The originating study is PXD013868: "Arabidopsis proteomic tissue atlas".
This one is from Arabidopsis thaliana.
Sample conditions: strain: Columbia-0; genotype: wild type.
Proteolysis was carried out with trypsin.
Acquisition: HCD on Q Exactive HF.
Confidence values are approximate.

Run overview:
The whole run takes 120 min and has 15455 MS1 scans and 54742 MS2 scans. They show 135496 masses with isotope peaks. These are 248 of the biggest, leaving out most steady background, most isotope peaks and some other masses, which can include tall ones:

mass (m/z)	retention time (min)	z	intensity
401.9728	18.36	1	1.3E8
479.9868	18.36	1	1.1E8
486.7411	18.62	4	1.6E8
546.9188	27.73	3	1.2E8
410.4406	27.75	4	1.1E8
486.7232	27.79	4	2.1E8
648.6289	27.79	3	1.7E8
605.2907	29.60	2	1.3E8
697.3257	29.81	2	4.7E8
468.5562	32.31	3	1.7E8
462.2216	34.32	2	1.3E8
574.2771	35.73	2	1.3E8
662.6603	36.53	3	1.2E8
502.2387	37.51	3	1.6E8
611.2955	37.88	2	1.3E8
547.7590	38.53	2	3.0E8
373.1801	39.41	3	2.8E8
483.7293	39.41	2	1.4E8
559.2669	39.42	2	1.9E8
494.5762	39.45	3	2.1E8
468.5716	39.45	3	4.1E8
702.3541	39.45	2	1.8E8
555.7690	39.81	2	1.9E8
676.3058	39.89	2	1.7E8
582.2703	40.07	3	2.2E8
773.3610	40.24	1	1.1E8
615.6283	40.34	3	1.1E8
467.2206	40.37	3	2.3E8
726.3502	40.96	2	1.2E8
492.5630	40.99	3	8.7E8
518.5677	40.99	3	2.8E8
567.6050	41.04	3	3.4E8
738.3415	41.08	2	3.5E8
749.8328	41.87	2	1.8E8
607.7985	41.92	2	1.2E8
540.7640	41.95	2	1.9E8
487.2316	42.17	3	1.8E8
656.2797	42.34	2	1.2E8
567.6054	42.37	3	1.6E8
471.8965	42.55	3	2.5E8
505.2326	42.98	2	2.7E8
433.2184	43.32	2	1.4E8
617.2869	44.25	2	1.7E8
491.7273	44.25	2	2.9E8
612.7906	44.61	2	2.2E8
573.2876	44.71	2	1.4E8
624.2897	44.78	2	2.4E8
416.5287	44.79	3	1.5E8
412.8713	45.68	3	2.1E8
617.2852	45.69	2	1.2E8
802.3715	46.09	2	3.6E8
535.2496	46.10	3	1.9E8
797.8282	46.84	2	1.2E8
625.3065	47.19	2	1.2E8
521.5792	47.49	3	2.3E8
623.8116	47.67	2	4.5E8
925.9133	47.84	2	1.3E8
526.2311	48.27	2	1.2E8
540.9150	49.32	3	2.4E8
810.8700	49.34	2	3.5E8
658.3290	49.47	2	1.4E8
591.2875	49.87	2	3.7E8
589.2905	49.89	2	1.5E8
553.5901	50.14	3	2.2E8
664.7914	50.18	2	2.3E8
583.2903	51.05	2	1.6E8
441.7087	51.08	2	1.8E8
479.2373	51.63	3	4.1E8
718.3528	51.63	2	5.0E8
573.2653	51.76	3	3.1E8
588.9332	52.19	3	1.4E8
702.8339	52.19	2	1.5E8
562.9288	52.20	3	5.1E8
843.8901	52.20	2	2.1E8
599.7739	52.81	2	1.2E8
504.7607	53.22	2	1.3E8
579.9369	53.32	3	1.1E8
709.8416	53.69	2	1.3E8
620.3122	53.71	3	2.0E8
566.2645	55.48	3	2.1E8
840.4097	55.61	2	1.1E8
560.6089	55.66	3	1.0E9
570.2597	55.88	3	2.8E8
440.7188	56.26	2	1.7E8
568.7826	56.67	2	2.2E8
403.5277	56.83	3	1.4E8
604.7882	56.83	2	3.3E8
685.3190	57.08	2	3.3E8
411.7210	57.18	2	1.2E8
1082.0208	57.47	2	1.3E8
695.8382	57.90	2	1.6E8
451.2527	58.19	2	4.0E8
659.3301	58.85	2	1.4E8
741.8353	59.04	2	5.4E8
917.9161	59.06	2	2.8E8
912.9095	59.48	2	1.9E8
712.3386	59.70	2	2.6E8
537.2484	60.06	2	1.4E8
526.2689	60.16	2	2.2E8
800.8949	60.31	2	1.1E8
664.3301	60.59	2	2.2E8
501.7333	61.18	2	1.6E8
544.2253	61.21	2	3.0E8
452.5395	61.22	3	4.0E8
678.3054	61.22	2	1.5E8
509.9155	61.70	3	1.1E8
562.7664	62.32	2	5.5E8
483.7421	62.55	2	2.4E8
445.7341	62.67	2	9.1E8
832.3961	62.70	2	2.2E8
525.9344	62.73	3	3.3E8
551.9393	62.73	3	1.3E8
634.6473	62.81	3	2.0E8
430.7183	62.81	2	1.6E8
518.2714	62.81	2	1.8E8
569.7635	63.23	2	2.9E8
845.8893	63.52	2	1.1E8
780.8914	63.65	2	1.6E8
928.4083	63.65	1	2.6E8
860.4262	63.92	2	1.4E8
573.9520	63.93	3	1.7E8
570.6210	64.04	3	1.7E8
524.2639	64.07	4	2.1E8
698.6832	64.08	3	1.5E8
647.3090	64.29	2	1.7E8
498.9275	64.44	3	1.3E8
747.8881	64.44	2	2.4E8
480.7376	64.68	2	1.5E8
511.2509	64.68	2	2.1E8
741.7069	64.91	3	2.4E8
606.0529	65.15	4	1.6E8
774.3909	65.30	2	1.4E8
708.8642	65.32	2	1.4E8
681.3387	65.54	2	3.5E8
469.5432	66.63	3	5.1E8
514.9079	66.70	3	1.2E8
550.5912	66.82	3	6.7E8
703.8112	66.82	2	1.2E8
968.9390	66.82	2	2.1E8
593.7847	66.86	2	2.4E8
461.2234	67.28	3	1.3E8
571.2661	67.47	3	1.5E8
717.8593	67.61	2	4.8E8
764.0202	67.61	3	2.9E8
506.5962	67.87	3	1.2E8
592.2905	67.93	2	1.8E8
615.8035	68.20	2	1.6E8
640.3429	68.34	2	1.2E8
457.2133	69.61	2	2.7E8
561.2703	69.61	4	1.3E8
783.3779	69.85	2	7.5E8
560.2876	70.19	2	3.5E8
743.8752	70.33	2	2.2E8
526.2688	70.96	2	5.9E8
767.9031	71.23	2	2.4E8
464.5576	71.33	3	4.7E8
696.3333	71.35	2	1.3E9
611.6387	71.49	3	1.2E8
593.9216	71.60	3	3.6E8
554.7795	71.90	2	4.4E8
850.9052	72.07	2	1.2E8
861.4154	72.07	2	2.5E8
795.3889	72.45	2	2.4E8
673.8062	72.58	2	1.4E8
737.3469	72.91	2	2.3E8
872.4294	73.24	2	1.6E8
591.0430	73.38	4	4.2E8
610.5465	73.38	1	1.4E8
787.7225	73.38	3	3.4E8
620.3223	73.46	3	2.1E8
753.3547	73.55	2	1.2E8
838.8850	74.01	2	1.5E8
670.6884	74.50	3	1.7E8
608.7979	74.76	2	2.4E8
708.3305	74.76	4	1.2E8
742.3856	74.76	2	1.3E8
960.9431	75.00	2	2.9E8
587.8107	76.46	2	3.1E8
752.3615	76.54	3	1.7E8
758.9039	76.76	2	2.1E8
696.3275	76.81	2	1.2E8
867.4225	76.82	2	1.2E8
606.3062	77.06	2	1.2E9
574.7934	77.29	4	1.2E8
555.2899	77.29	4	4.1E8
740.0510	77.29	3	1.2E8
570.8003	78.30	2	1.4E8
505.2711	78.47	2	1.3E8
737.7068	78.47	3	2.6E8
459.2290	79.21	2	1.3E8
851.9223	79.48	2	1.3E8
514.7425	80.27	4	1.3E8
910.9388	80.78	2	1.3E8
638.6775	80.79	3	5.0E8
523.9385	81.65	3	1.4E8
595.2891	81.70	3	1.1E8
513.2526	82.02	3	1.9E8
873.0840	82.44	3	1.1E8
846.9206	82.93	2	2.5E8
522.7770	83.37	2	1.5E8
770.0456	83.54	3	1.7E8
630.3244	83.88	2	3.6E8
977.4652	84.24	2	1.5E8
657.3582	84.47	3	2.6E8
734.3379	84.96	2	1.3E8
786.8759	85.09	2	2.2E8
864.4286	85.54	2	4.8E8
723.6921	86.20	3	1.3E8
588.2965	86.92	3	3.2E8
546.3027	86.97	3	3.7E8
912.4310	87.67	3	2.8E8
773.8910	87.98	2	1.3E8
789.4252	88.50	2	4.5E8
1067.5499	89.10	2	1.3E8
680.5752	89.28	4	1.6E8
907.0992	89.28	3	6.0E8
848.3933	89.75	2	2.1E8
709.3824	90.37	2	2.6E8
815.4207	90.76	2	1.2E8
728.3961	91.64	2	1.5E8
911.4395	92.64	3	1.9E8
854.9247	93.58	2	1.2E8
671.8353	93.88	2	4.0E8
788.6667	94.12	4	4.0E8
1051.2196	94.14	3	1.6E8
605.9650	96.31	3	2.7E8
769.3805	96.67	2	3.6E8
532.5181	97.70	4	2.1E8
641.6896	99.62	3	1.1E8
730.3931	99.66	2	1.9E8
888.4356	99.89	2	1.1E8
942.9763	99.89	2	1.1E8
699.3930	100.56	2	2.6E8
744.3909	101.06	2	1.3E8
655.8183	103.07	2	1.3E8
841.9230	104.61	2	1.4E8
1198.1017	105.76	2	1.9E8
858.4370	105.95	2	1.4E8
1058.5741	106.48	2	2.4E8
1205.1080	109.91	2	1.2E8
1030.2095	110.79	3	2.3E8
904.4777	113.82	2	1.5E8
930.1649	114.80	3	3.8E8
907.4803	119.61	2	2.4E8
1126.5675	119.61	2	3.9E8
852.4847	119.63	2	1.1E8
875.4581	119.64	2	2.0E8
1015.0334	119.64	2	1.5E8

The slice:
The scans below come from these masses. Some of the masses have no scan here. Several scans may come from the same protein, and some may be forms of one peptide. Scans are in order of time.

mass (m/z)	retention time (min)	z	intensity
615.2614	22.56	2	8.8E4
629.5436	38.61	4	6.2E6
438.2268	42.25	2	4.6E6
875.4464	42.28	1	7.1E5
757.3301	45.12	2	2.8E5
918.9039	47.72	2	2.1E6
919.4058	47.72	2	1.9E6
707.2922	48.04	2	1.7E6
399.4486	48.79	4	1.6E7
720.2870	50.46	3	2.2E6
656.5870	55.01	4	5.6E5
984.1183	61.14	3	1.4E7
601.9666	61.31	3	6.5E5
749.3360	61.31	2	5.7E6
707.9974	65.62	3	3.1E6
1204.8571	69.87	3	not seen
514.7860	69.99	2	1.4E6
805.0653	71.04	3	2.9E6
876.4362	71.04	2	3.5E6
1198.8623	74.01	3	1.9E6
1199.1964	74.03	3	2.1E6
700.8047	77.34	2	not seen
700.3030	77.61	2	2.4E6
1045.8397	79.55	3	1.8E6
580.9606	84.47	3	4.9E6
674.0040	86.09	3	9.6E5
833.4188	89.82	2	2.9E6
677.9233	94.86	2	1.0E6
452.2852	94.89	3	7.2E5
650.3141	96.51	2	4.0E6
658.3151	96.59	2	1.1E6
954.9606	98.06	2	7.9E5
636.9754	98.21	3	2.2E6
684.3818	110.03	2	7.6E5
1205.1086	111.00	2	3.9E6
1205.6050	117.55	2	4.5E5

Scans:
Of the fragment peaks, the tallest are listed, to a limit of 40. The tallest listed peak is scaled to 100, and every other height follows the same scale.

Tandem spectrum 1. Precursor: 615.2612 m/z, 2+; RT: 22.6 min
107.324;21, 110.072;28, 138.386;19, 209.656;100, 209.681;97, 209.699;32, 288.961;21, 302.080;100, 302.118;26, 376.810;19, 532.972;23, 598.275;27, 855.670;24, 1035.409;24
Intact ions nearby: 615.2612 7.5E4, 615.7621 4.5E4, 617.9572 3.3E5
Explained peaks:
- y4, 598.275
Possible sequences:
1. (pyro)-QYLDEMEYR, 0.50
From: Translocase of chloroplast 132, chloroplastic (TOC132, Q9SLF3), if the peptide is right

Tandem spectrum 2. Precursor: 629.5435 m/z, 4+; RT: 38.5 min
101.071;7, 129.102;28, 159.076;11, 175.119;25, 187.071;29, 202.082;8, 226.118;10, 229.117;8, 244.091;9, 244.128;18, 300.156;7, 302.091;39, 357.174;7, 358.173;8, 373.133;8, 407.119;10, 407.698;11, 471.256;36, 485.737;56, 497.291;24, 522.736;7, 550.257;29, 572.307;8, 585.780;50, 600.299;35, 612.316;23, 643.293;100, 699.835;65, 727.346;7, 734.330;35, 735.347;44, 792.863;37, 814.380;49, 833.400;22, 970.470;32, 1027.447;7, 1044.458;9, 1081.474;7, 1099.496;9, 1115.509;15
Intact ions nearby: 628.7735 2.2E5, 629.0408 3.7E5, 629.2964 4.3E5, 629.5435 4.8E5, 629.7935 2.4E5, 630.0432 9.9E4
Explained peaks:
- y1, 175.119
- y4, 497.291
- y5, 612.316
- y6, 727.346
- y7, 814.380
- y7++, 407.698
- y9, 970.470
- y9++, 485.737
- y10, 1099.496
- y10++, 550.257
- y11++, 585.780
- y12++, 643.293
- y13++, 699.835
- y14++, 735.347
- y15++, 792.863
- b2, 244.128
- b3, 358.173
- b4, 471.256
- b5, 600.299
- b9, 1044.458
- b9++, 522.736
- b10, 1115.509
- b2-H2O, 226.118
- b9-NH3, 1027.447
- a5, 572.307
- int DA-CO, 159.076
- int DA, 187.071
- int SN, 202.082
- int LD, 229.117
- int QD, 244.091
- int DAL, 300.156
- int NIE, 357.174
- int DAEG, 373.133
- imm Q, 101.071
Possible sequences:
1. DKNIESNQDALDAEGVSDDGHKR with an M+2 precursor, 0.99
From: Uncharacterized protein AT4g26190 (F20B18.300, Q9SZJ0)

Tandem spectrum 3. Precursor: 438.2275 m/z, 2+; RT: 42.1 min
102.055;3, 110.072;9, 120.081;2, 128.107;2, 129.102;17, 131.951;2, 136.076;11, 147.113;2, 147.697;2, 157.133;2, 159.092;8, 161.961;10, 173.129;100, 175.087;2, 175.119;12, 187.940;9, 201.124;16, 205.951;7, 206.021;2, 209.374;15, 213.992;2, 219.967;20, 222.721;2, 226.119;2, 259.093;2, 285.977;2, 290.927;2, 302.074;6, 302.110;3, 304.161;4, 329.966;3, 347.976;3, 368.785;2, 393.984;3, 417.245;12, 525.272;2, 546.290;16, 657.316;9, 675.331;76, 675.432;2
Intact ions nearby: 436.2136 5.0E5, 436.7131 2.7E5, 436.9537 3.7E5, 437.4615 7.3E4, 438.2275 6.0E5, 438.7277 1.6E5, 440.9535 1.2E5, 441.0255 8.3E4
Explained peaks:
- y1, 175.119
- y2, 304.161
- y3, 417.245
- y4, 546.290
- y5, 675.331
- b2, 201.124
- y5-H2O, 657.316
- a2, 173.129
- int EE, 259.093
- imm E, 102.055
Possible sequences:
1. SIEELER, 0.85
From: Phragmoplastin DRP1E (DRP1E, Q9FNX5)

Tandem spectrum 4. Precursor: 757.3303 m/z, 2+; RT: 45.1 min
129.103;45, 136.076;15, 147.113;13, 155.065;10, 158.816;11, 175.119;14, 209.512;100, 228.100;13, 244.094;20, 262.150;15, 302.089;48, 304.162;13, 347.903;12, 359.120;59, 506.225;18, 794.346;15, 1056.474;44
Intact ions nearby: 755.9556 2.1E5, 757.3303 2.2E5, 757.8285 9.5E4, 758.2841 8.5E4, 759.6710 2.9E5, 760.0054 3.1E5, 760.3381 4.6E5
Explained peaks:
- y1, 175.119
- y2, 262.150
- y7, 794.346
- y9, 1056.474
- b2, 244.094
- b3, 359.120
- int QDVY, 506.225
- imm Y, 136.076
Possible sequences:
1. DQDVYVM(ox)NVGDSR, 0.99
From: Protein phosphatase 2C 32 (POL, Q8RWN7)

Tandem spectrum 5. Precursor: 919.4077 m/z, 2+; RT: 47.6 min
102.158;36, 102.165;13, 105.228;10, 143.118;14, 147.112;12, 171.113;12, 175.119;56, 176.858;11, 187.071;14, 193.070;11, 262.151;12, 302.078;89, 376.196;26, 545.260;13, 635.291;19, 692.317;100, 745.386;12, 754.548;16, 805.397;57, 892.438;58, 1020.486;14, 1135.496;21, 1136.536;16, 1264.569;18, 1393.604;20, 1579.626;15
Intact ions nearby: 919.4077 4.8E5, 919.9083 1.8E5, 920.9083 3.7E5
Explained peaks:
- y1, 175.119
- y2, 262.151
- y3, 376.196
- y5, 635.291
- y6, 692.317
- y7, 805.397
- y8, 892.438
- y9, 1020.486
- y10, 1135.496
- y11, 1264.569
- y12, 1393.604
- b2, 171.113
- a2, 143.118
- int GE, 187.071
Possible sequences:
1. GISGEEEDQSLGC(cam)VNSR with an M+1 precursor, 0.99
From: SNF2 domain-containing protein CLASSY 4 (CLSY4, Q9LK10)

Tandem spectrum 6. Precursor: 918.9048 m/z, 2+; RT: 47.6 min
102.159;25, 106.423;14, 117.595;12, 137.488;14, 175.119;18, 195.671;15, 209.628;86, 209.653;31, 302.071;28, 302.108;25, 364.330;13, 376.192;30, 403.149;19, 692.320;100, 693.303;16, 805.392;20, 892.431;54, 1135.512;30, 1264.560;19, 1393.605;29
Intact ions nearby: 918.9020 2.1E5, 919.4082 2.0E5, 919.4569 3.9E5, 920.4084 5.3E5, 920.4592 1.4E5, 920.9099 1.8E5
Explained peaks:
- y1, 175.119
- y3, 376.192
- y6, 692.320
- y7, 805.392
- y8, 892.431
- y10, 1135.512
- y11, 1264.560
- y12, 1393.605
- int SGEE, 403.149
Possible sequences:
1. GISGEEEDQSLGC(cam)VNSR, 0.99
From: SNF2 domain-containing protein CLASSY 4 (CLSY4, Q9LK10)

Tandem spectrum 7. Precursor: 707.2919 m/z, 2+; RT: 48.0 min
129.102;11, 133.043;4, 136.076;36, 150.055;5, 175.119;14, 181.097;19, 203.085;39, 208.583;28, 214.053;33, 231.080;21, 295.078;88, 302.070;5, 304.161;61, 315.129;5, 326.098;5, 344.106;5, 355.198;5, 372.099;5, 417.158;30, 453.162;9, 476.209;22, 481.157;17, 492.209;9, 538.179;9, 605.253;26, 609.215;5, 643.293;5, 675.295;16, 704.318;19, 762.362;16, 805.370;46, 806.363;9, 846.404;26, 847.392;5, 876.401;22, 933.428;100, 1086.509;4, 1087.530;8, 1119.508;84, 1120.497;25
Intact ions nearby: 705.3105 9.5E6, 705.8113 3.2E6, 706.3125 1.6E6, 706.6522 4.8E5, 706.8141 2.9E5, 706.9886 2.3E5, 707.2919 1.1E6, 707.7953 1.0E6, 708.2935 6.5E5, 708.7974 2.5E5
Explained peaks:
- y1, 175.119
- y2, 304.161
- y4, 476.209
- y5, 605.253
- y6, 704.318
- y7, 805.370
- y8, 876.401
- y9, 933.428
- y10, 1119.508
- b2, 295.078
- b3, 481.157
- b4, 538.179
- b5, 609.215
- b2-CH4SO, 231.080
- b3-CH4SO, 417.158
- a3, 453.162
- prec-CH4SO++, 675.295
Possible sequences:
1. M(ox)M(ox)WGATVEGDER, 0.99
From: Cytochrome P450, family 706, subfamily A, polypeptide 1 (CYP706A1, F4JLY4)

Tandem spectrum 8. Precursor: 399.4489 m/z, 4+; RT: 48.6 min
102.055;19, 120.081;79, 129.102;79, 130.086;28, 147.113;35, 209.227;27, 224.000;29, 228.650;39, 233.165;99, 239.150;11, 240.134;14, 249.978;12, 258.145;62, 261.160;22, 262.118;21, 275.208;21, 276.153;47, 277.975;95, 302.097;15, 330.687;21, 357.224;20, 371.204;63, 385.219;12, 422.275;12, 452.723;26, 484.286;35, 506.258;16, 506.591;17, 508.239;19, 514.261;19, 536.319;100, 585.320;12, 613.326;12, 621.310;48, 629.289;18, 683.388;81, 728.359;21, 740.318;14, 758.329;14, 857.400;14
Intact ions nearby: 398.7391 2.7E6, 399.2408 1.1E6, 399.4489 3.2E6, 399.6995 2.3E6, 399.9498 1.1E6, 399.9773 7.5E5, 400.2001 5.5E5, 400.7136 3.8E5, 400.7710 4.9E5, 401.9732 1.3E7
Explained peaks: nothing assigned
Possible sequences: not identified

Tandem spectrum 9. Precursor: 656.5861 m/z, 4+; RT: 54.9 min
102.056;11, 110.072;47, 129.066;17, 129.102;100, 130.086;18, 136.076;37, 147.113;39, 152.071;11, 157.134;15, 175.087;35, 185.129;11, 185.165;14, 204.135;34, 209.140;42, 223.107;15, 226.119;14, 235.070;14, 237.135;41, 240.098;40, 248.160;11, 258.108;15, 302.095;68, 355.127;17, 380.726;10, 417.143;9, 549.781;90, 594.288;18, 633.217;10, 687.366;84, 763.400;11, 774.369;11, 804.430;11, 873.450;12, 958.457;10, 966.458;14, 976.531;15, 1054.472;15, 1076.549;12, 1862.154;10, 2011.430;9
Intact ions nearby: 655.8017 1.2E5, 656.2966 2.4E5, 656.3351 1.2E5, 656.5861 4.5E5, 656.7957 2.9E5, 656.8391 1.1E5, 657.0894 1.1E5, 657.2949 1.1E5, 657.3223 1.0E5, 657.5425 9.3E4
Explained peaks:
- y1, 147.113
- y2, 248.160
- y9, 976.531
- b2, 237.135
- b5, 594.288
- b7, 804.430
- b13++, 774.369
- y1-H2O, 129.102
- y1-NH3, 130.086
- b17-H2O++, 958.457
- a2, 209.140
- imm E, 102.056
- imm H, 110.072
Possible sequences:
1. HVVEEPLKDEQENVSEAKDVVTK with an M+1 precursor, 0.90
From: Neurofilament protein-like protein (At3g05900, F4J9K9)

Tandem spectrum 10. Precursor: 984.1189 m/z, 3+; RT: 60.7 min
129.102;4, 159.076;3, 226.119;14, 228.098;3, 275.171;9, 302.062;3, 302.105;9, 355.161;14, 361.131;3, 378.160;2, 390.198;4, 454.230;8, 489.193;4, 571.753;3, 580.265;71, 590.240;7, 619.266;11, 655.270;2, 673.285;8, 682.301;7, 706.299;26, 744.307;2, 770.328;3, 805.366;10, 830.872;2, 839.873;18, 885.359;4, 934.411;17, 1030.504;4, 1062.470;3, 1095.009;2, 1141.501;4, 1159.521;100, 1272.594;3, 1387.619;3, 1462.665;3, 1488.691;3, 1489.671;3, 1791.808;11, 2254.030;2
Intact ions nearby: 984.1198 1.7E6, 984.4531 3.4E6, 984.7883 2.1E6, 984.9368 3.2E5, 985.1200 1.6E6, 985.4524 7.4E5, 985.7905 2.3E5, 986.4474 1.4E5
Explained peaks:
- y3, 275.171
- y4, 390.198
- y7, 619.266
- y8, 706.299
- y9, 805.366
- y10, 934.411
- y11, 1062.470
- y12, 1159.521
- y12++, 580.265
- y13, 1272.594
- y14, 1387.619
- y15, 1488.691
- y21++, 1095.009
- b2, 159.076
- b4, 361.131
- b5, 489.193
- b6, 590.240
- b13++, 682.301
- b14, 1462.665
- b16++, 839.873
- b17, 1791.808
- y1-H2O, 129.102
- y12-H2O, 1141.501
- y12-NH3++, 571.753
- b3-H2O, 228.098
- b7-H2O, 673.285
- b8-H2O, 744.307
- b16-H2O++, 830.872
- int PQ, 226.119
- int PQE, 355.161
- int DIPQ, 454.230
Possible sequences:
1. ASSDQTTASEQKEVTDIPQEVSGGDDGAK, 0.99
From: hypothetical protein (At1g27090, A0A178W3A8)

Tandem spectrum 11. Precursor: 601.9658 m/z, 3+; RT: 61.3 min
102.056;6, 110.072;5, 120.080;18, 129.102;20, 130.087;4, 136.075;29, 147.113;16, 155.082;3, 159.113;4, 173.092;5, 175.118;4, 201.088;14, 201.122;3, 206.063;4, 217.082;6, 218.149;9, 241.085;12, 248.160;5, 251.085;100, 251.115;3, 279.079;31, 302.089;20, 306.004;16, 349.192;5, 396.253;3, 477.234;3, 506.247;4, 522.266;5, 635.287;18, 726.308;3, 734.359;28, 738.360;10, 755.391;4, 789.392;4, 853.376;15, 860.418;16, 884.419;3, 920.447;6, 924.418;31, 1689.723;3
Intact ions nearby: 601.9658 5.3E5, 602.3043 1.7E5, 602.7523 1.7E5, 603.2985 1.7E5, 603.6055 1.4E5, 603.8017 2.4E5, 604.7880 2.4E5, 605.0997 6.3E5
Explained peaks:
- y1, 147.113
- y2, 248.160
- y4, 506.247
- y5, 635.287
- y6, 734.359
- y8, 920.447
- b2, 201.088
- b7, 755.391
- y1-H2O, 129.102
- y1-NH3, 130.087
- b7-NH3, 738.360
- b9-H2O++, 477.234
- a2, 173.092
- imm E, 102.056
Possible sequences:
1. AEEKPTVESVVEEETK, 0.99
From: Neurofilament protein-like protein (At3g05900, F4J9K9)

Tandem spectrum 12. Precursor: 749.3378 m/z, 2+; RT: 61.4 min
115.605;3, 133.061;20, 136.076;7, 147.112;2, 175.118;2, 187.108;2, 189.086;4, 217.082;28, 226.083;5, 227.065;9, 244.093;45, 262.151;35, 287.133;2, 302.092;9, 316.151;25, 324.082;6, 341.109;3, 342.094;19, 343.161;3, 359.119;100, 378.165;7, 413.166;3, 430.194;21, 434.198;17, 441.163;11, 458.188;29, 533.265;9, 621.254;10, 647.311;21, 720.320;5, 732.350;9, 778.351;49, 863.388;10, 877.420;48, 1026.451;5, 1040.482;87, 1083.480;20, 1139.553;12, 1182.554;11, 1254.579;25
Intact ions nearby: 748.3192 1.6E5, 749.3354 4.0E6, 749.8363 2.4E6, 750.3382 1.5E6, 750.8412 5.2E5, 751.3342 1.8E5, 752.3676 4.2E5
Relative to scan 4, the neutral mass is about 15.98 Da lighter. The peaks in common include scan 4's b2, b3, y1 and y2. Moved by the same mass: scan 4's y7 to 778.351, y9 to 1040.482.
Explained peaks:
- y1, 175.118
- y2, 262.151
- y4, 434.198
- y5, 533.265
- y6, 647.311
- y7, 778.351
- y8, 877.420
- y9, 1040.482
- y10, 1139.553
- y11, 1254.579
- b2, 244.093
- b3, 359.119
- b4, 458.188
- b5, 621.254
- b6, 720.320
- b2-H2O, 226.083
- b2-NH3, 227.065
- b3-H2O, 341.109
- b3-NH3, 342.094
- b4-NH3, 441.163
- a4, 430.194
- int QDV, 343.161
- int DVY, 378.165
- imm Y, 136.076
Possible sequences:
1. DQDVYVMNVGDSR, 0.99
From: Protein phosphatase 2C 32 (POL, Q8RWN7)
Likely also present: SEVVGYMGDDNLAK, 2+, precursor 749.35. Ions: y1 147.112, b2 217.082, b3 316.151, y7 732.350, y8 863.388, y9 1026.451, y10 1083.480

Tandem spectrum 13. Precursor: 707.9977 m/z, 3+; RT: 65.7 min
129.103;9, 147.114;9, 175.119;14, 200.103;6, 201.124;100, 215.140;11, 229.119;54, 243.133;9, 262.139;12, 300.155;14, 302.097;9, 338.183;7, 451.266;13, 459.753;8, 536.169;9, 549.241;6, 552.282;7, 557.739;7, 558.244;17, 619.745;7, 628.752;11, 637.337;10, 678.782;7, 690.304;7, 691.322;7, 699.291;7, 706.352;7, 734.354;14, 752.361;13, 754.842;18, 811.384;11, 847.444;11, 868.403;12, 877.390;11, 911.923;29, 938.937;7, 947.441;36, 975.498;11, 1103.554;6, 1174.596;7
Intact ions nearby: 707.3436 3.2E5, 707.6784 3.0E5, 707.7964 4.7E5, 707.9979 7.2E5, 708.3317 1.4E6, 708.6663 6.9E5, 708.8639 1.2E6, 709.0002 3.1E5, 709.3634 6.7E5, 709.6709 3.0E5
Explained peaks:
- y1, 147.114
- y2, 262.139
- y6, 691.322
- y8, 877.390
- y14++, 754.842
- y15++, 811.384
- y16++, 868.403
- y17++, 911.923
- y18++, 947.441
- b2, 229.119
- b3, 300.155
- y1-H2O, 129.103
- y18-NH3++, 938.937
- a2, 201.124
Possible sequences:
1. DLASNIEDSATKGESVQDDK, 0.90
From: Uncharacterized protein AT4g26190 (F20B18.300, Q9SZJ0)
Likely also present: ELAQQIEEETVK, 2+, precursor 708.86. Ions: b2 243.133, y6 734.354, y7 847.444, y8 975.498, y9 1103.554, y10 1174.596

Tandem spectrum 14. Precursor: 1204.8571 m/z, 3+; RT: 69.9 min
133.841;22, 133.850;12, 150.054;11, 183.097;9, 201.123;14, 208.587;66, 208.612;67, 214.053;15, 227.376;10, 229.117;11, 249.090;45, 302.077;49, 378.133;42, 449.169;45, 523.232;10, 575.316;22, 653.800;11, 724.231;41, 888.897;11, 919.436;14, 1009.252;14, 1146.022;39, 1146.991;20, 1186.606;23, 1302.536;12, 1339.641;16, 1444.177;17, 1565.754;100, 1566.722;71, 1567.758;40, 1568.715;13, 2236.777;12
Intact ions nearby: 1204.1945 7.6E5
Explained peaks:
- y5, 575.316
- y11++, 653.800
- y21++, 1146.022
- y27++, 1444.177
- b2, 249.090
- b3, 378.133
- b4, 449.169
- b6, 724.231
- b12-H2O, 1302.536
Possible sequences:
1. TM(ox)EAC(cam)DPLGN(deam)TLPTSTESGPVEC(cam)VENNDGNKEK with an M+2 precursor, 0.55
From: Uncharacterized protein AT4g26190 (F20B18.300, Q9SZJ0), if the peptide is right

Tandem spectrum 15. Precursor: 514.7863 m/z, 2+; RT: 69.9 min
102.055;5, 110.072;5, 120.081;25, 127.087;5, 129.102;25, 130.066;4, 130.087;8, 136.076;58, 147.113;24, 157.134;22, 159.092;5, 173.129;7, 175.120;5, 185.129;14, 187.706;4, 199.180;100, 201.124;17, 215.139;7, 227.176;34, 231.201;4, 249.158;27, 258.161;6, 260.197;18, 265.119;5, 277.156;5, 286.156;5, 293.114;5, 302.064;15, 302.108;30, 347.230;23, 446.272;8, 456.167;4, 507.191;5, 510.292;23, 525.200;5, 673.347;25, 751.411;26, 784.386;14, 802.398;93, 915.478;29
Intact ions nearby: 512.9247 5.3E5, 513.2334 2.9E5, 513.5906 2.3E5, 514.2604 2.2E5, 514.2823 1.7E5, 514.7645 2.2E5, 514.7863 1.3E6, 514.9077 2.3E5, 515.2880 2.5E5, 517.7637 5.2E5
Explained peaks:
- y1, 147.113
- y2, 260.197
- y3, 347.230
- y4, 510.292
- y6, 802.398
- y7, 915.478
- b2, 227.176
- y1-H2O, 129.102
- y1-NH3, 130.087
- y6-H2O, 784.386
- a2, 199.180
- int SL-CO, 173.129
- int SL, 201.124
- int EY-CO, 265.119
- int EY, 293.114
- imm E, 102.055
- imm Y, 136.076
Possible sequences:
1. LLEYYSLK, 0.99
From: Protein CHUP1, chloroplastic (At1g52080, A0A5S9WP59)

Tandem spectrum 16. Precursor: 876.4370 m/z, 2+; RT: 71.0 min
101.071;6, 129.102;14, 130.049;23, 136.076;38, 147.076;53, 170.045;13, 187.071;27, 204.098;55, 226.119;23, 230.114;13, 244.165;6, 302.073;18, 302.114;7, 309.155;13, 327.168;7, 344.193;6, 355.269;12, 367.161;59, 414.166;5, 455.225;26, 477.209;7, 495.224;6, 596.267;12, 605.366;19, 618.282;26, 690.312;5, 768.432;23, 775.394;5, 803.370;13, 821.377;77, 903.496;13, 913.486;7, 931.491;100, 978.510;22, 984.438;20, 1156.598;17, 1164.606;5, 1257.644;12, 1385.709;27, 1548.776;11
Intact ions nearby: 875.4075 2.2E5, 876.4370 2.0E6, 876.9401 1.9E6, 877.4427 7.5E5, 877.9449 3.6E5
Explained peaks:
- y1, 147.076
- y2, 204.098
- y3, 367.161
- y4, 495.224
- y5, 596.267
- y7, 821.377
- y8, 984.438
- b3, 355.269
- b5, 605.366
- b6, 768.432
- b7, 931.491
- b9, 1156.598
- b10, 1257.644
- b11, 1385.709
- b12, 1548.776
- y1-NH3, 130.049
- y2-NH3, 187.071
- y4-H2O, 477.209
- y7-H2O, 803.370
- b7-H2O, 913.486
- a7, 903.496
- int PQ, 226.119
- int QT, 230.114
- int PQT-H2O, 309.155
- int PQT, 327.168
- int SYY, 414.166
- int PQTQ, 455.225
- imm Q, 101.071
- imm Y, 136.076
Possible sequences:
1. KLLSYYYPQTQYGQ, 0.99
From: Translocase of chloroplast 132, chloroplastic (TOC132, Q9SLF3)

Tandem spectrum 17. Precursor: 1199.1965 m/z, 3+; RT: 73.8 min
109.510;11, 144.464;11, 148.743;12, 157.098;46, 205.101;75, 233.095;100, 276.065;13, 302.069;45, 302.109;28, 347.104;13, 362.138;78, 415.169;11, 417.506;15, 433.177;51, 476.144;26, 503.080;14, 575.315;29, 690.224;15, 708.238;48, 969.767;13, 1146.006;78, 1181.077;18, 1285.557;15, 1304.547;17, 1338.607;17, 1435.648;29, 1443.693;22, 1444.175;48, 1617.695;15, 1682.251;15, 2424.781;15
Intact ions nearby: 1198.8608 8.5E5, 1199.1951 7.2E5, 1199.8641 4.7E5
Explained peaks:
- y5, 575.315
- y21++, 1146.006
- y25++, 1338.607
- b2, 233.095
- b3, 362.138
- b4, 433.177
- b6, 708.238
- b4-H2O, 415.169
- b6-H2O, 690.224
- b12-H2O, 1285.557
- a2, 205.101
- int C(cam)D, 276.065
- int AC(cam)D, 347.104
- int EAC(cam)D, 476.144
Possible sequences:
1. TMEAC(cam)DPLGNTLPTSTESGPVEC(cam)VENNDGNKEK with an M+2 precursor, 0.60
From: Uncharacterized protein AT4g26190 (F20B18.300, Q9SZJ0), if the peptide is right

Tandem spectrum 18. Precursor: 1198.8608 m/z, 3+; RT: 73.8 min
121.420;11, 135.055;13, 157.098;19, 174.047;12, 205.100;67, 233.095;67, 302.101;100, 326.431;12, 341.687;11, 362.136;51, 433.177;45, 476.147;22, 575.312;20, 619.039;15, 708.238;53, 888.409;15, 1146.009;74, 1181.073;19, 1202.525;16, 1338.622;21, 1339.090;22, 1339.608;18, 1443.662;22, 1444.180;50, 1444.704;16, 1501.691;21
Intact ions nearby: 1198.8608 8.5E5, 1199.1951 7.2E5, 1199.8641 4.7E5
Explained peaks:
- y5, 575.312
- y16++, 888.409
- y21++, 1146.009
- y25++, 1338.622
- y27++, 1443.662
- b2, 233.095
- b3, 362.136
- b4, 433.177
- b6, 708.238
- b14, 1501.691
- a2, 205.100
- int EAC(cam)D, 476.147
Possible sequences:
1. TMEAC(cam)DPLGNTLPTSTESGPVEC(cam)VENNDGNKEK with an M+1 precursor, 0.45
2. TMEAC(cam)DPLGN(deam)TLPTSTESGPVEC(cam)VENNDGNKEK, 0.40
From: Uncharacterized protein AT4g26190 (F20B18.300, Q9SZJ0)

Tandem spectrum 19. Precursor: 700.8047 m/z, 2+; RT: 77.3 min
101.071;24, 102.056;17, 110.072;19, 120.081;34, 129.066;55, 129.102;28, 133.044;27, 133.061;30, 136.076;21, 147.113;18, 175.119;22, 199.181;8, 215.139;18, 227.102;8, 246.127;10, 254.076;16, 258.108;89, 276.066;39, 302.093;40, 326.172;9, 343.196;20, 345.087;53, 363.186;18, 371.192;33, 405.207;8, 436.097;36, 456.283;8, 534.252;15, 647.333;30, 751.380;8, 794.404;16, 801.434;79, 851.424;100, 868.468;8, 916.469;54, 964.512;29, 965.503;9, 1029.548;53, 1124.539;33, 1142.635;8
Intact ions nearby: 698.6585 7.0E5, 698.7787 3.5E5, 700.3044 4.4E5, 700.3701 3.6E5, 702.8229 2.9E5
Explained peaks:
- y1, 175.119
- y3, 405.207
- y4, 534.252
- y5, 647.333
- y6, 794.404
- y7, 851.424
- y8, 964.512
- y9, 1124.539
- b2, 276.066
- b3, 436.097
- imm E, 102.056
- imm F, 120.081
- imm C(cam), 133.044
Possible sequences:
1. DC(cam)C(cam)LGFLETER with an M+1 precursor, 0.99
From: F15O4.11 (Q9LQH4)

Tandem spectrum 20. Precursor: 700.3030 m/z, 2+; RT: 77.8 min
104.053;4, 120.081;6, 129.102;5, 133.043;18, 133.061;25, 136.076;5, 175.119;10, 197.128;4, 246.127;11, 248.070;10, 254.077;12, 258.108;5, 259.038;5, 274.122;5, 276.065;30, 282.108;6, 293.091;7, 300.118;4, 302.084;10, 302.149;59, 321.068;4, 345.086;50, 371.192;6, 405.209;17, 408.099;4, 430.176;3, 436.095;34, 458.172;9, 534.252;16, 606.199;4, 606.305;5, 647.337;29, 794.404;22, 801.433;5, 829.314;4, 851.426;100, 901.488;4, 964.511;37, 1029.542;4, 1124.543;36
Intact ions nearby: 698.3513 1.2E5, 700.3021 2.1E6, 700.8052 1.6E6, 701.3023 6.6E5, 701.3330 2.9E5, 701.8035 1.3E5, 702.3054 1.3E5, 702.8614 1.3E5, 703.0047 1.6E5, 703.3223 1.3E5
Explained peaks:
- y1, 175.119
- y3, 405.209
- y4, 534.252
- y5, 647.337
- y6, 794.404
- y7, 851.426
- y8, 964.511
- y9, 1124.543
- b2, 276.065
- b3, 436.095
- b5, 606.199
- a2, 248.070
- a3, 408.099
- int C(cam)L-CO, 246.127
- int C(cam)L, 274.122
- int C(cam)C(cam), 321.068
- imm F, 120.081
- imm C(cam), 133.043
Possible sequences:
1. DC(cam)C(cam)LGFLETER, 0.99
From: F15O4.11 (Q9LQH4)

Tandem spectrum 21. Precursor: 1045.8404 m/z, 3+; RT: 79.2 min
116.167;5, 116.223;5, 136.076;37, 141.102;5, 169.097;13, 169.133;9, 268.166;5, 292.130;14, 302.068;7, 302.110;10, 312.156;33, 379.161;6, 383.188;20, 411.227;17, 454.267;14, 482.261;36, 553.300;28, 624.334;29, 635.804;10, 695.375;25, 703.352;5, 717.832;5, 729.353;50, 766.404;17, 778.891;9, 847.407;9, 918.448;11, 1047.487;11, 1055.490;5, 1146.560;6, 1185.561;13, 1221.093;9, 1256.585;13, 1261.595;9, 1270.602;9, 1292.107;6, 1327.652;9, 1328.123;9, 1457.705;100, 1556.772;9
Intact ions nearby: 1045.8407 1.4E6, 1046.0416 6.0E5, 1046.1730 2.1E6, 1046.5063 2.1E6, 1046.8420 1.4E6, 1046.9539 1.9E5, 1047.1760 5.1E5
Explained peaks:
- y5, 703.352
- y7, 847.407
- y8, 918.448
- y9, 1047.487
- y10, 1146.560
- y11, 1261.595
- y13, 1457.705
- y13++, 729.353
- y14, 1556.772
- y14++, 778.891
- y21++, 1185.561
- y22++, 1221.093
- y23++, 1256.585
- y24++, 1292.107
- y25++, 1327.652
- b2, 169.097
- b3, 268.166
- b4, 383.188
- b5, 482.261
- b6, 553.300
- b7, 624.334
- b8, 695.375
- b9, 766.404
- b14-H2O, 1270.602
- a2, 141.102
- a5, 454.267
- int YQ, 292.130
- int PVD, 312.156
- int NYT, 379.161
- int PVDV, 411.227
- imm Y, 136.076
Possible sequences:
1. APVDVAAAAGNYTSYQVPVDVEASGHYQQK, 0.99
From: hypothetical protein (At1g27090, A0A178W3A8)

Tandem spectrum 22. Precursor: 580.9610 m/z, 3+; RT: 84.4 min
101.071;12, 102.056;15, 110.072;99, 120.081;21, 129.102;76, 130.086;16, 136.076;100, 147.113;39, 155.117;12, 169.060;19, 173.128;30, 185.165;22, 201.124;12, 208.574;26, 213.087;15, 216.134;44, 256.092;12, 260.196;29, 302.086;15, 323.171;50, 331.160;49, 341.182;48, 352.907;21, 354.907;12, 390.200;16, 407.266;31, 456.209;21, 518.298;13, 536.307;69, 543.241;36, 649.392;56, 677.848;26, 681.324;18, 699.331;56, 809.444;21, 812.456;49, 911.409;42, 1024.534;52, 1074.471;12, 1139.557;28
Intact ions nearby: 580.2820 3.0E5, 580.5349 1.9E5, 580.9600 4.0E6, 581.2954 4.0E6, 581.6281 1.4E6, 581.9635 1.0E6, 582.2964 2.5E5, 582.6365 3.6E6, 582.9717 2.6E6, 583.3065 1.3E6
Explained peaks:
- y1, 147.113
- y2, 260.196
- y3, 407.266
- y4, 536.307
- y5, 649.392
- y6, 812.456
- y8, 1024.534
- y9, 1139.557
- y11++, 677.848
- y1-H2O, 129.102
- y1-NH3, 130.086
- y4-H2O, 518.298
- b2-H2O, 169.060
- b3-H2O, 256.092
- b5-H2O, 456.209
- b7-H2O, 699.331
- b9-H2O, 911.409
- b10-H2O, 1074.471
- a1, 102.056
- int SI-CO, 173.128
- int SI, 201.124
- int DP, 213.087
- int SK, 216.134
- int SKD, 331.160
- int KDP, 341.182
- int LEF, 390.200
- imm F, 120.081
- imm Y, 136.076
Possible sequences:
1. EGSISKDPDYLEFLK, 0.99
From: Regulator of nonsense transcripts UPF3 (UPF3, Q9FVW4)

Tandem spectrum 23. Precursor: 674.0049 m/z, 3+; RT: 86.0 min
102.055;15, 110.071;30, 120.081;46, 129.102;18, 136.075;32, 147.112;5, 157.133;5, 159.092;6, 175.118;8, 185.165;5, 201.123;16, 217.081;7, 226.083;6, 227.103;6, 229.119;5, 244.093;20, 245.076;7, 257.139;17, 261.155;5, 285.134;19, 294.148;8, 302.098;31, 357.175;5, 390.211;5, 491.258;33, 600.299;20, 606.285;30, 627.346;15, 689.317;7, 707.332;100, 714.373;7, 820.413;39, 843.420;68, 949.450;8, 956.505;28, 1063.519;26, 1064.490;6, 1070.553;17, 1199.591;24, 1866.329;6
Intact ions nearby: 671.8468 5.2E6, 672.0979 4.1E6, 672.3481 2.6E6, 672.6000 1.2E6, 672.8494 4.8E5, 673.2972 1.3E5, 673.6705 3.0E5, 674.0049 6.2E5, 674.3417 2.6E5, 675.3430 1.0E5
Explained peaks:
- y1, 175.118
- y3, 390.211
- y4, 491.258
- y5, 606.285
- y6, 707.332
- y7, 820.413
- b5, 627.346
- b6, 714.373
- b7, 843.420
- b8, 956.505
- b9, 1070.553
- b10, 1199.591
- b10++, 600.299
- y6-H2O, 689.317
- int DL-CO, 201.123
- int ES, 217.081
- int NE-H2O, 226.083
- int DL, 229.119
- int NE, 244.093
- int EIN, 357.175
- imm E, 102.055
Possible sequences:
1. LRDLESEINELTDTNTR with an M+1 precursor, 0.99
From: Protein CHUP1, chloroplastic (At1g52080, A0A5S9WP59)

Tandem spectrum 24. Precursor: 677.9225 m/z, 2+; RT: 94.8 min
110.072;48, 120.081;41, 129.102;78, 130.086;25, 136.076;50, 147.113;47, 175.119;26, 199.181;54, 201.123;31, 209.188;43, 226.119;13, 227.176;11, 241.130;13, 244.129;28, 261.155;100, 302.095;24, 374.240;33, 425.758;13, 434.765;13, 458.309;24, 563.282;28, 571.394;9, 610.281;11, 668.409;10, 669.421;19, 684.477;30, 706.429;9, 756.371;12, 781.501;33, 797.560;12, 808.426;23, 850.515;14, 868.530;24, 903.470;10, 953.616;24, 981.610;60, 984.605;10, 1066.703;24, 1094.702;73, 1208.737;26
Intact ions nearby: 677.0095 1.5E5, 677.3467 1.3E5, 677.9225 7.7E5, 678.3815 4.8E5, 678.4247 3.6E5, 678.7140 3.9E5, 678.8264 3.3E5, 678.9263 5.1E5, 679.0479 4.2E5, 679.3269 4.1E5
Explained peaks:
- y1, 147.113
- y2, 261.155
- y3, 374.240
- y9, 984.605
- b6, 668.409
- b7, 781.501
- b8, 868.530
- b8++, 434.765
- b9, 981.610
- b10, 1094.702
- b11, 1208.737
- y1-H2O, 129.102
- y1-NH3, 130.086
- y2-NH3, 244.129
- b2-NH3, 241.130
- b8-H2O, 850.515
- b8-H2O++, 425.758
- a9, 953.616
- a10, 1066.703
- int IL-CO, 199.181
- int SI, 201.123
- int IL, 227.176
Possible sequences:
1. TRIPSILSLINK, 0.99
From: Phragmoplastin DRP1E (DRP1E, Q9FNX5)

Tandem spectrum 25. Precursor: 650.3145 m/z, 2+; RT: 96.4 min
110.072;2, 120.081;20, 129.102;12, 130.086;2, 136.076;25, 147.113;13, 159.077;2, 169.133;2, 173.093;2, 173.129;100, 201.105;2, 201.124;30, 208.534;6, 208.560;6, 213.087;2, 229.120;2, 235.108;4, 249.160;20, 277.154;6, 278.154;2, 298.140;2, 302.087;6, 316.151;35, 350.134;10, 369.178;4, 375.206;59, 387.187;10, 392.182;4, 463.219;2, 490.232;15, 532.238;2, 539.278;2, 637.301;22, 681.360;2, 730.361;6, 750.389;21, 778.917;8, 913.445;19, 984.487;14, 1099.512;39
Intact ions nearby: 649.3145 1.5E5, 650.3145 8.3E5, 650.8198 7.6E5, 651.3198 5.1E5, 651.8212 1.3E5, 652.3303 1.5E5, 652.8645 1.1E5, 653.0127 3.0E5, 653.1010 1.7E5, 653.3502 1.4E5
Explained peaks:
- y1, 147.113
- y2, 278.154
- y3, 375.206
- y4, 490.232
- y5, 637.301
- y6, 750.389
- y7, 913.445
- y8, 984.487
- y9, 1099.512
- b2, 201.124
- b3, 316.151
- b4, 387.187
- y1-H2O, 129.102
- y1-NH3, 130.086
- b3-H2O, 298.140
- b4-H2O, 369.178
- b5-H2O, 532.238
- a2, 173.129
- int DP, 213.087
- int LD, 229.120
- int AY, 235.108
- int YL-CO, 249.160
- int YL, 277.154
- int DAY, 350.134
- int LDAY, 463.219
- imm F, 120.081
- imm Y, 136.076
Possible sequences:
1. SLDAYLFDPMK, 0.90
From: G-type lectin S-receptor-like serine/threonine-protein kinase At1g11330 (At1g11330, Q9SXB8)

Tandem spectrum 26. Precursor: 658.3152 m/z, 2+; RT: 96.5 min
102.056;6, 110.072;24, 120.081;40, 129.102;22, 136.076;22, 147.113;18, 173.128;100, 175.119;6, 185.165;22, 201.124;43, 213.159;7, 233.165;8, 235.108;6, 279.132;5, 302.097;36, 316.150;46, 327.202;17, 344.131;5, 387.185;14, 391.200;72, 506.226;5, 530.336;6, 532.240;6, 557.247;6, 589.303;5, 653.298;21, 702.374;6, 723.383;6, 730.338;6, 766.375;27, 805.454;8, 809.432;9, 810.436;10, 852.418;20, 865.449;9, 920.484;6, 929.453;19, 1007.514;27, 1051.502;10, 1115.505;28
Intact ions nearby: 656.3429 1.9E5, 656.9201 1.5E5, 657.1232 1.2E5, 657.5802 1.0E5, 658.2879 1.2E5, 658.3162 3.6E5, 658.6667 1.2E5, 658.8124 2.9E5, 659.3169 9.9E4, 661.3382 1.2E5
Compared with scan 25, this peptide measures about 16.00 Da heavier. The peaks in common include that scan's b2, b3, b4 and y1. Moved by the same mass: scan 25's y3 to 391.200, y4 to 506.226, y5 to 653.298, y6 to 766.375, y7 to 929.453.
Explained peaks:
- y1, 147.113
- y3, 391.200
- y4, 506.226
- y5, 653.298
- y6, 766.375
- y7, 929.453
- y9, 1115.505
- b2, 201.124
- b3, 316.150
- b4, 387.185
- y1-H2O, 129.102
- y3-CH4SO, 327.202
- y7-CH4SO, 865.449
- y9-CH4SO, 1051.502
- b5-H2O, 532.240
- a2, 173.128
- int AY, 235.108
- imm F, 120.081
- imm Y, 136.076
Possible sequences:
1. SLDAYLFDPM(ox)K, 0.99
From: G-type lectin S-receptor-like serine/threonine-protein kinase At1g11330 (At1g11330, Q9SXB8)
Likely also present: HSLLGASGEISDFQEILR, 3+, precursor 658.01. Ions: y1 175.119, y6 805.454, b9 852.418, y7 920.484, y8 1007.514

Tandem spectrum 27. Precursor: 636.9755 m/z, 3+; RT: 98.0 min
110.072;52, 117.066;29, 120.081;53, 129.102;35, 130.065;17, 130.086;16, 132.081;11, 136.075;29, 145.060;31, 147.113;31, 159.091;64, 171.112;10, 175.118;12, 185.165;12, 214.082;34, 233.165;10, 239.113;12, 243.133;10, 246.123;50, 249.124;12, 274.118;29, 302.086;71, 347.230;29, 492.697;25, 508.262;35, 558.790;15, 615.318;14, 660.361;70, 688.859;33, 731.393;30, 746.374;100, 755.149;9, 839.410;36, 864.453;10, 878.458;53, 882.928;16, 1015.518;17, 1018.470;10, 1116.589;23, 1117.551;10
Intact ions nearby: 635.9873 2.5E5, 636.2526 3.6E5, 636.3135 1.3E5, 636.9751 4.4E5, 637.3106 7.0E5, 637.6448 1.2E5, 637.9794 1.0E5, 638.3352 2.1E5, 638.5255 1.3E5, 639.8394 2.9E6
Explained peaks:
- y1, 147.113
- y3, 347.230
- y6, 660.361
- y7, 731.393
- y8, 878.458
- y9, 1015.518
- y9++, 508.262
- y10++, 558.790
- y11++, 615.318
- y12++, 688.859
- y13++, 746.374
- y14++, 839.410
- y15++, 882.928
- b2, 145.060
- y1-H2O, 129.102
- y1-NH3, 130.086
- b3-H2O, 214.082
- a2, 117.066
- int TH, 239.113
- int SW-CO, 246.123
- int SW, 274.118
- imm H, 110.072
- imm F, 120.081
- imm W, 159.091
Possible sequences:
1. GSSWDFLTHFAPSETVK, 0.99
From: Mitogen-activated protein kinase kinase kinase 1 (MEKK1, Q39008)

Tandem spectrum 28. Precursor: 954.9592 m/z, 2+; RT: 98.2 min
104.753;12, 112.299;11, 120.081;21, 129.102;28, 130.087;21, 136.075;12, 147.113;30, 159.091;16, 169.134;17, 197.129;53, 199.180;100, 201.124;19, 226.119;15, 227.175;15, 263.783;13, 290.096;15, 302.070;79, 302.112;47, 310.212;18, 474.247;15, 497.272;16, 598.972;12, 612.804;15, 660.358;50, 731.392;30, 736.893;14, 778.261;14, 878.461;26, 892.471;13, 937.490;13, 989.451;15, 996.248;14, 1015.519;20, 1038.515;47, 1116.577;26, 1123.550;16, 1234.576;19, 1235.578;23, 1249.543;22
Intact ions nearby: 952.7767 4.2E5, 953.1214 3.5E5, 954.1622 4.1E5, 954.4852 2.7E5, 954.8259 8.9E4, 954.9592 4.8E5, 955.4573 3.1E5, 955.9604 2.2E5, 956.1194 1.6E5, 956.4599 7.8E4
Same neutral mass as scan 27, at another charge and at about the same time. The peaks in common include that scan's y1, y6, y7, y8 and y9.
Explained peaks:
- y1, 147.113
- y6, 660.358
- y7, 731.392
- y8, 878.461
- y9, 1015.519
- y10, 1116.577
- y1-H2O, 129.102
- y1-NH3, 130.087
- imm F, 120.081
- imm W, 159.091
Possible sequences:
1. GSSWDFLTHFAPSETVK, 0.90
From: Mitogen-activated protein kinase kinase kinase 1 (MEKK1, Q39008)

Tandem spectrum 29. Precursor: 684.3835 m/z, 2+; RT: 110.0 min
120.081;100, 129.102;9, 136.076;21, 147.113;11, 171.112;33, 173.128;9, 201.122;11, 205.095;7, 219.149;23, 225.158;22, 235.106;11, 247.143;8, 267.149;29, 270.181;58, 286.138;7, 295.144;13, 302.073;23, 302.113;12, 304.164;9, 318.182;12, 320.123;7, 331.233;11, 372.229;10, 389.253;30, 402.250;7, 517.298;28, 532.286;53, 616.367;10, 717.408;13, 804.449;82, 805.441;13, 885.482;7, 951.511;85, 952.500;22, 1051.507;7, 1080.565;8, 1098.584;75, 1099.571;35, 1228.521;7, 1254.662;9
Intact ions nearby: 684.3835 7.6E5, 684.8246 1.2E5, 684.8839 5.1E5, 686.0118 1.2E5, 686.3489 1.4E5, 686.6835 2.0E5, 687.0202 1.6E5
Explained peaks:
- y1, 147.113
- y3, 331.233
- y5, 517.298
- y6, 616.367
- y7, 717.408
- y8, 804.449
- y9, 951.511
- y10, 1098.584
- y12, 1254.662
- b2, 171.112
- b3, 270.181
- y1-H2O, 129.102
- y10-H2O, 1080.565
- int TV-CO, 173.128
- int TV, 201.122
- int VF-CO, 219.149
- int FS, 235.106
- int VF, 247.143
- int FF-CO, 267.149
- int VAD, 286.138
- int FF, 295.144
- int GVF, 304.164
- imm F, 120.081
Possible sequences:
1. LGVFFSTVADALK, 0.99
From: Calcium-binding EF hand family protein (At5g28830, F4KA19)

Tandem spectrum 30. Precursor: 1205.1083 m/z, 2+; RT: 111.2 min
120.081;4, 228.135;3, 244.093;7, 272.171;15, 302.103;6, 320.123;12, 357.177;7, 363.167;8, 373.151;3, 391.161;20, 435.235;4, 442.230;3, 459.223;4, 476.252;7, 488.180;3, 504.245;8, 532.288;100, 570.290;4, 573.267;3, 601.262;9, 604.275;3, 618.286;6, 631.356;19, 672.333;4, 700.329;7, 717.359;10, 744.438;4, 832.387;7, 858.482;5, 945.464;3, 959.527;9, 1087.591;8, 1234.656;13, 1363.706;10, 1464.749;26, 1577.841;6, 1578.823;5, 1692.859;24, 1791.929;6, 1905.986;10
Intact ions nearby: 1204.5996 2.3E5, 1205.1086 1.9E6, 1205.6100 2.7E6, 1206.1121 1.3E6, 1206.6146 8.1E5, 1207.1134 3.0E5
Explained peaks:
- y2, 272.171
- y3, 435.235
- y4, 532.288
- y5, 631.356
- y6, 744.438
- y7, 858.482
- y8, 959.527
- y9, 1087.591
- y10, 1234.656
- y11, 1363.706
- y12, 1464.749
- y13, 1577.841
- y14, 1692.859
- y15, 1791.929
- y16, 1905.986
- b3, 320.123
- b4, 391.161
- b5, 504.245
- b6, 618.286
- b7, 717.359
- b8, 832.387
- b9, 945.464
- b4-H2O, 373.151
- b6-NH3, 601.262
- b7-NH3, 700.329
- a4, 363.167
- a5, 476.252
- int IN, 228.135
- int DGA, 244.093
- int DGAI, 357.177
- int INVD, 442.230
- imm F, 120.081
Possible sequences:
1. FDGAINVDITEFQTNLVPYPR, 0.99
From: Tubulin alpha-5 chain (TUBA5, B9DHQ0) (or a close relative)

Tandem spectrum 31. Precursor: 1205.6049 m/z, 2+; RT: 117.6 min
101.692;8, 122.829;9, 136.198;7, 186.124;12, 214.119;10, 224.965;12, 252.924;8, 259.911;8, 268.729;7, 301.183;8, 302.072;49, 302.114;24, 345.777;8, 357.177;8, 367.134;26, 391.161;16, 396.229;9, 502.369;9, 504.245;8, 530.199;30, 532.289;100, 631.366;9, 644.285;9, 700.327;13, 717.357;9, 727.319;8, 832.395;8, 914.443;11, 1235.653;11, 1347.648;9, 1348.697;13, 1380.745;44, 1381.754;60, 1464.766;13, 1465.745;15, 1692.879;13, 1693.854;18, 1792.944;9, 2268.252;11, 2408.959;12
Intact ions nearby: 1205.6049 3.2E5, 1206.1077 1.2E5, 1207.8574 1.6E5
Against scan 30, the neutral mass is about 0.99 Da heavier. Recurring here: scan 30's b4, b5, b7, b8, y4 and y5. Shifted by that mass: scan 30's y10 to 1235.653, y12 to 1465.745, y14 to 1693.854, y15 to 1792.944.
Explained peaks:
- y4, 532.289
- y5, 631.366
- y10, 1235.653
- y12, 1465.745
- y14, 1693.854
- y15, 1792.944
- b4, 391.161
- b5, 504.245
- b7, 717.357
- b8, 832.395
- y11-NH3, 1347.648
- b3-H2O, 302.114
- b7-NH3, 700.327
- int DGAI, 357.177
Possible sequences:
1. FDGAINVDITEFQTN(deam)LVPYPR, 0.65
2. FDGAINVDITEFQ(deam)TNLVPYPR, 0.25
From: Tubulin alpha-5 chain (TUBA5, B9DHQ0) (or a close relative)

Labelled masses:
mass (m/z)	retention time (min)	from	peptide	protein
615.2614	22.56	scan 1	(pyro)-QYLDEMEYR (uncertain)	TOC132, if the peptide is right
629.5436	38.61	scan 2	DKNIESNQDALDAEGVSDDGHKR with an M+2 precursor	F20B18.300
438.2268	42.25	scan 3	SIEELER	DRP1E
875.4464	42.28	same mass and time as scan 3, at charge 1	SIEELER	DRP1E
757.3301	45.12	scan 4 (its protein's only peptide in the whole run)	DQDVYVM(ox)NVGDSR	POL (rests on one peptide)
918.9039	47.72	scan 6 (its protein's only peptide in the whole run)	GISGEEEDQSLGC(cam)VNSR	CLSY4 (rests on one peptide)
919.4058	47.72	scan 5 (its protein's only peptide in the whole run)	GISGEEEDQSLGC(cam)VNSR with an M+1 precursor	CLSY4 (rests on one peptide)
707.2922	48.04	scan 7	M(ox)M(ox)WGATVEGDER	CYP706A1
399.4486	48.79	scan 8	unknown	-
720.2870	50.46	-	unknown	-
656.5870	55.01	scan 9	HVVEEPLKDEQENVSEAKDVVTK with an M+1 precursor	Neurofilament protein-like protein (F4J9K9)
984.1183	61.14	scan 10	ASSDQTTASEQKEVTDIPQEVSGGDDGAK	hypothetical protein (A0A178W3A8)
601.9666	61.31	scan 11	AEEKPTVESVVEEETK	Neurofilament protein-like protein (F4J9K9)
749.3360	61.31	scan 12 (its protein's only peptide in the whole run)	DQDVYVMNVGDSR	POL (rests on one peptide)
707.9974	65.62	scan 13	DLASNIEDSATKGESVQDDK	F20B18.300
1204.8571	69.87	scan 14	TM(ox)EAC(cam)DPLGN(deam)TLPTSTESGPVEC(cam)VENNDGNKEK with an M+2 precursor (uncertain)	F20B18.300, if the peptide is right
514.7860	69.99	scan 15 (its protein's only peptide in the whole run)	LLEYYSLK	Protein CHUP1, chloroplastic (A0A5S9WP59) (rests on one peptide)
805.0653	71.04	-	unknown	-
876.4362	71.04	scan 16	KLLSYYYPQTQYGQ	TOC132
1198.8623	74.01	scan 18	TMEAC(cam)DPLGNTLPTSTESGPVEC(cam)VENNDGNKEK with an M+1 precursor (uncertain)	F20B18.300
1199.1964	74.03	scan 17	TMEAC(cam)DPLGNTLPTSTESGPVEC(cam)VENNDGNKEK with an M+2 precursor (uncertain)	F20B18.300, if the peptide is right
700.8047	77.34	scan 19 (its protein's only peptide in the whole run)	DC(cam)C(cam)LGFLETER with an M+1 precursor	F15O4.11 (Q9LQH4) (rests on one peptide)
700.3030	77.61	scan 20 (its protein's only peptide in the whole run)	DC(cam)C(cam)LGFLETER	F15O4.11 (Q9LQH4) (rests on one peptide)
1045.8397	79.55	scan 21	APVDVAAAAGNYTSYQVPVDVEASGHYQQK	hypothetical protein (A0A178W3A8)
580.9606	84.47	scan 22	EGSISKDPDYLEFLK	UPF3
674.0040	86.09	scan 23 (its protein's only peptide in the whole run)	LRDLESEINELTDTNTR with an M+1 precursor	Protein CHUP1, chloroplastic (A0A5S9WP59) (rests on one peptide)
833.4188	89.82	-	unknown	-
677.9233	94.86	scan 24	TRIPSILSLINK	DRP1E
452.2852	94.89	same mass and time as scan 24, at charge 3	TRIPSILSLINK	DRP1E
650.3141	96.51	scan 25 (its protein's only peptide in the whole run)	SLDAYLFDPMK	At1g11330 (rests on one peptide)
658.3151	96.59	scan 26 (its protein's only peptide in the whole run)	SLDAYLFDPM(ox)K	At1g11330 (rests on one peptide)
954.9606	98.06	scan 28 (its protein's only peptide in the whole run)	GSSWDFLTHFAPSETVK	MEKK1 (rests on one peptide)
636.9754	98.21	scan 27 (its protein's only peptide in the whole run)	GSSWDFLTHFAPSETVK	MEKK1 (rests on one peptide)
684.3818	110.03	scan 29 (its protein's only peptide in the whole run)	LGVFFSTVADALK	Calcium-binding EF hand family protein (F4KA19) (rests on one peptide)
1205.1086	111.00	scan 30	FDGAINVDITEFQTNLVPYPR	TUBA5 (or a close relative)
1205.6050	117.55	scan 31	FDGAINVDITEFQTN(deam)LVPYPR (site uncertain)	TUBA5 (or a close relative)

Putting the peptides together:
- Scans 2, 13 and 18: 3 peptides of Uncharacterized protein AT4g26190 (F20B18.300, Q9SZJ0). These scans cover residues 321-353, 598-620 and 669-688 of its 1067 residues. Scans 14 and 17 may belong here too.
- Scans 3 and 24: 2 peptides of Phragmoplastin DRP1E (DRP1E, Q9FNX5). These scans cover residues 303-321 of its 624 residues.
- Scans 9 and 11: 2 peptides of Neurofilament protein-like protein (At3g05900, F4J9K9). These scans cover residues 179-194 and 528-550 of its 673 residues.
- Scans 10 and 21: 2 peptides of hypothetical protein (At1g27090, A0A178W3A8). These scans cover residues 90-118 and 248-277 of its 420 residues.
- Scans 15 and 23: 2 peptides of Protein CHUP1, chloroplastic (At1g52080, A0A5S9WP59). These scans cover residues 162-169 and 276-292 of its 573 residues.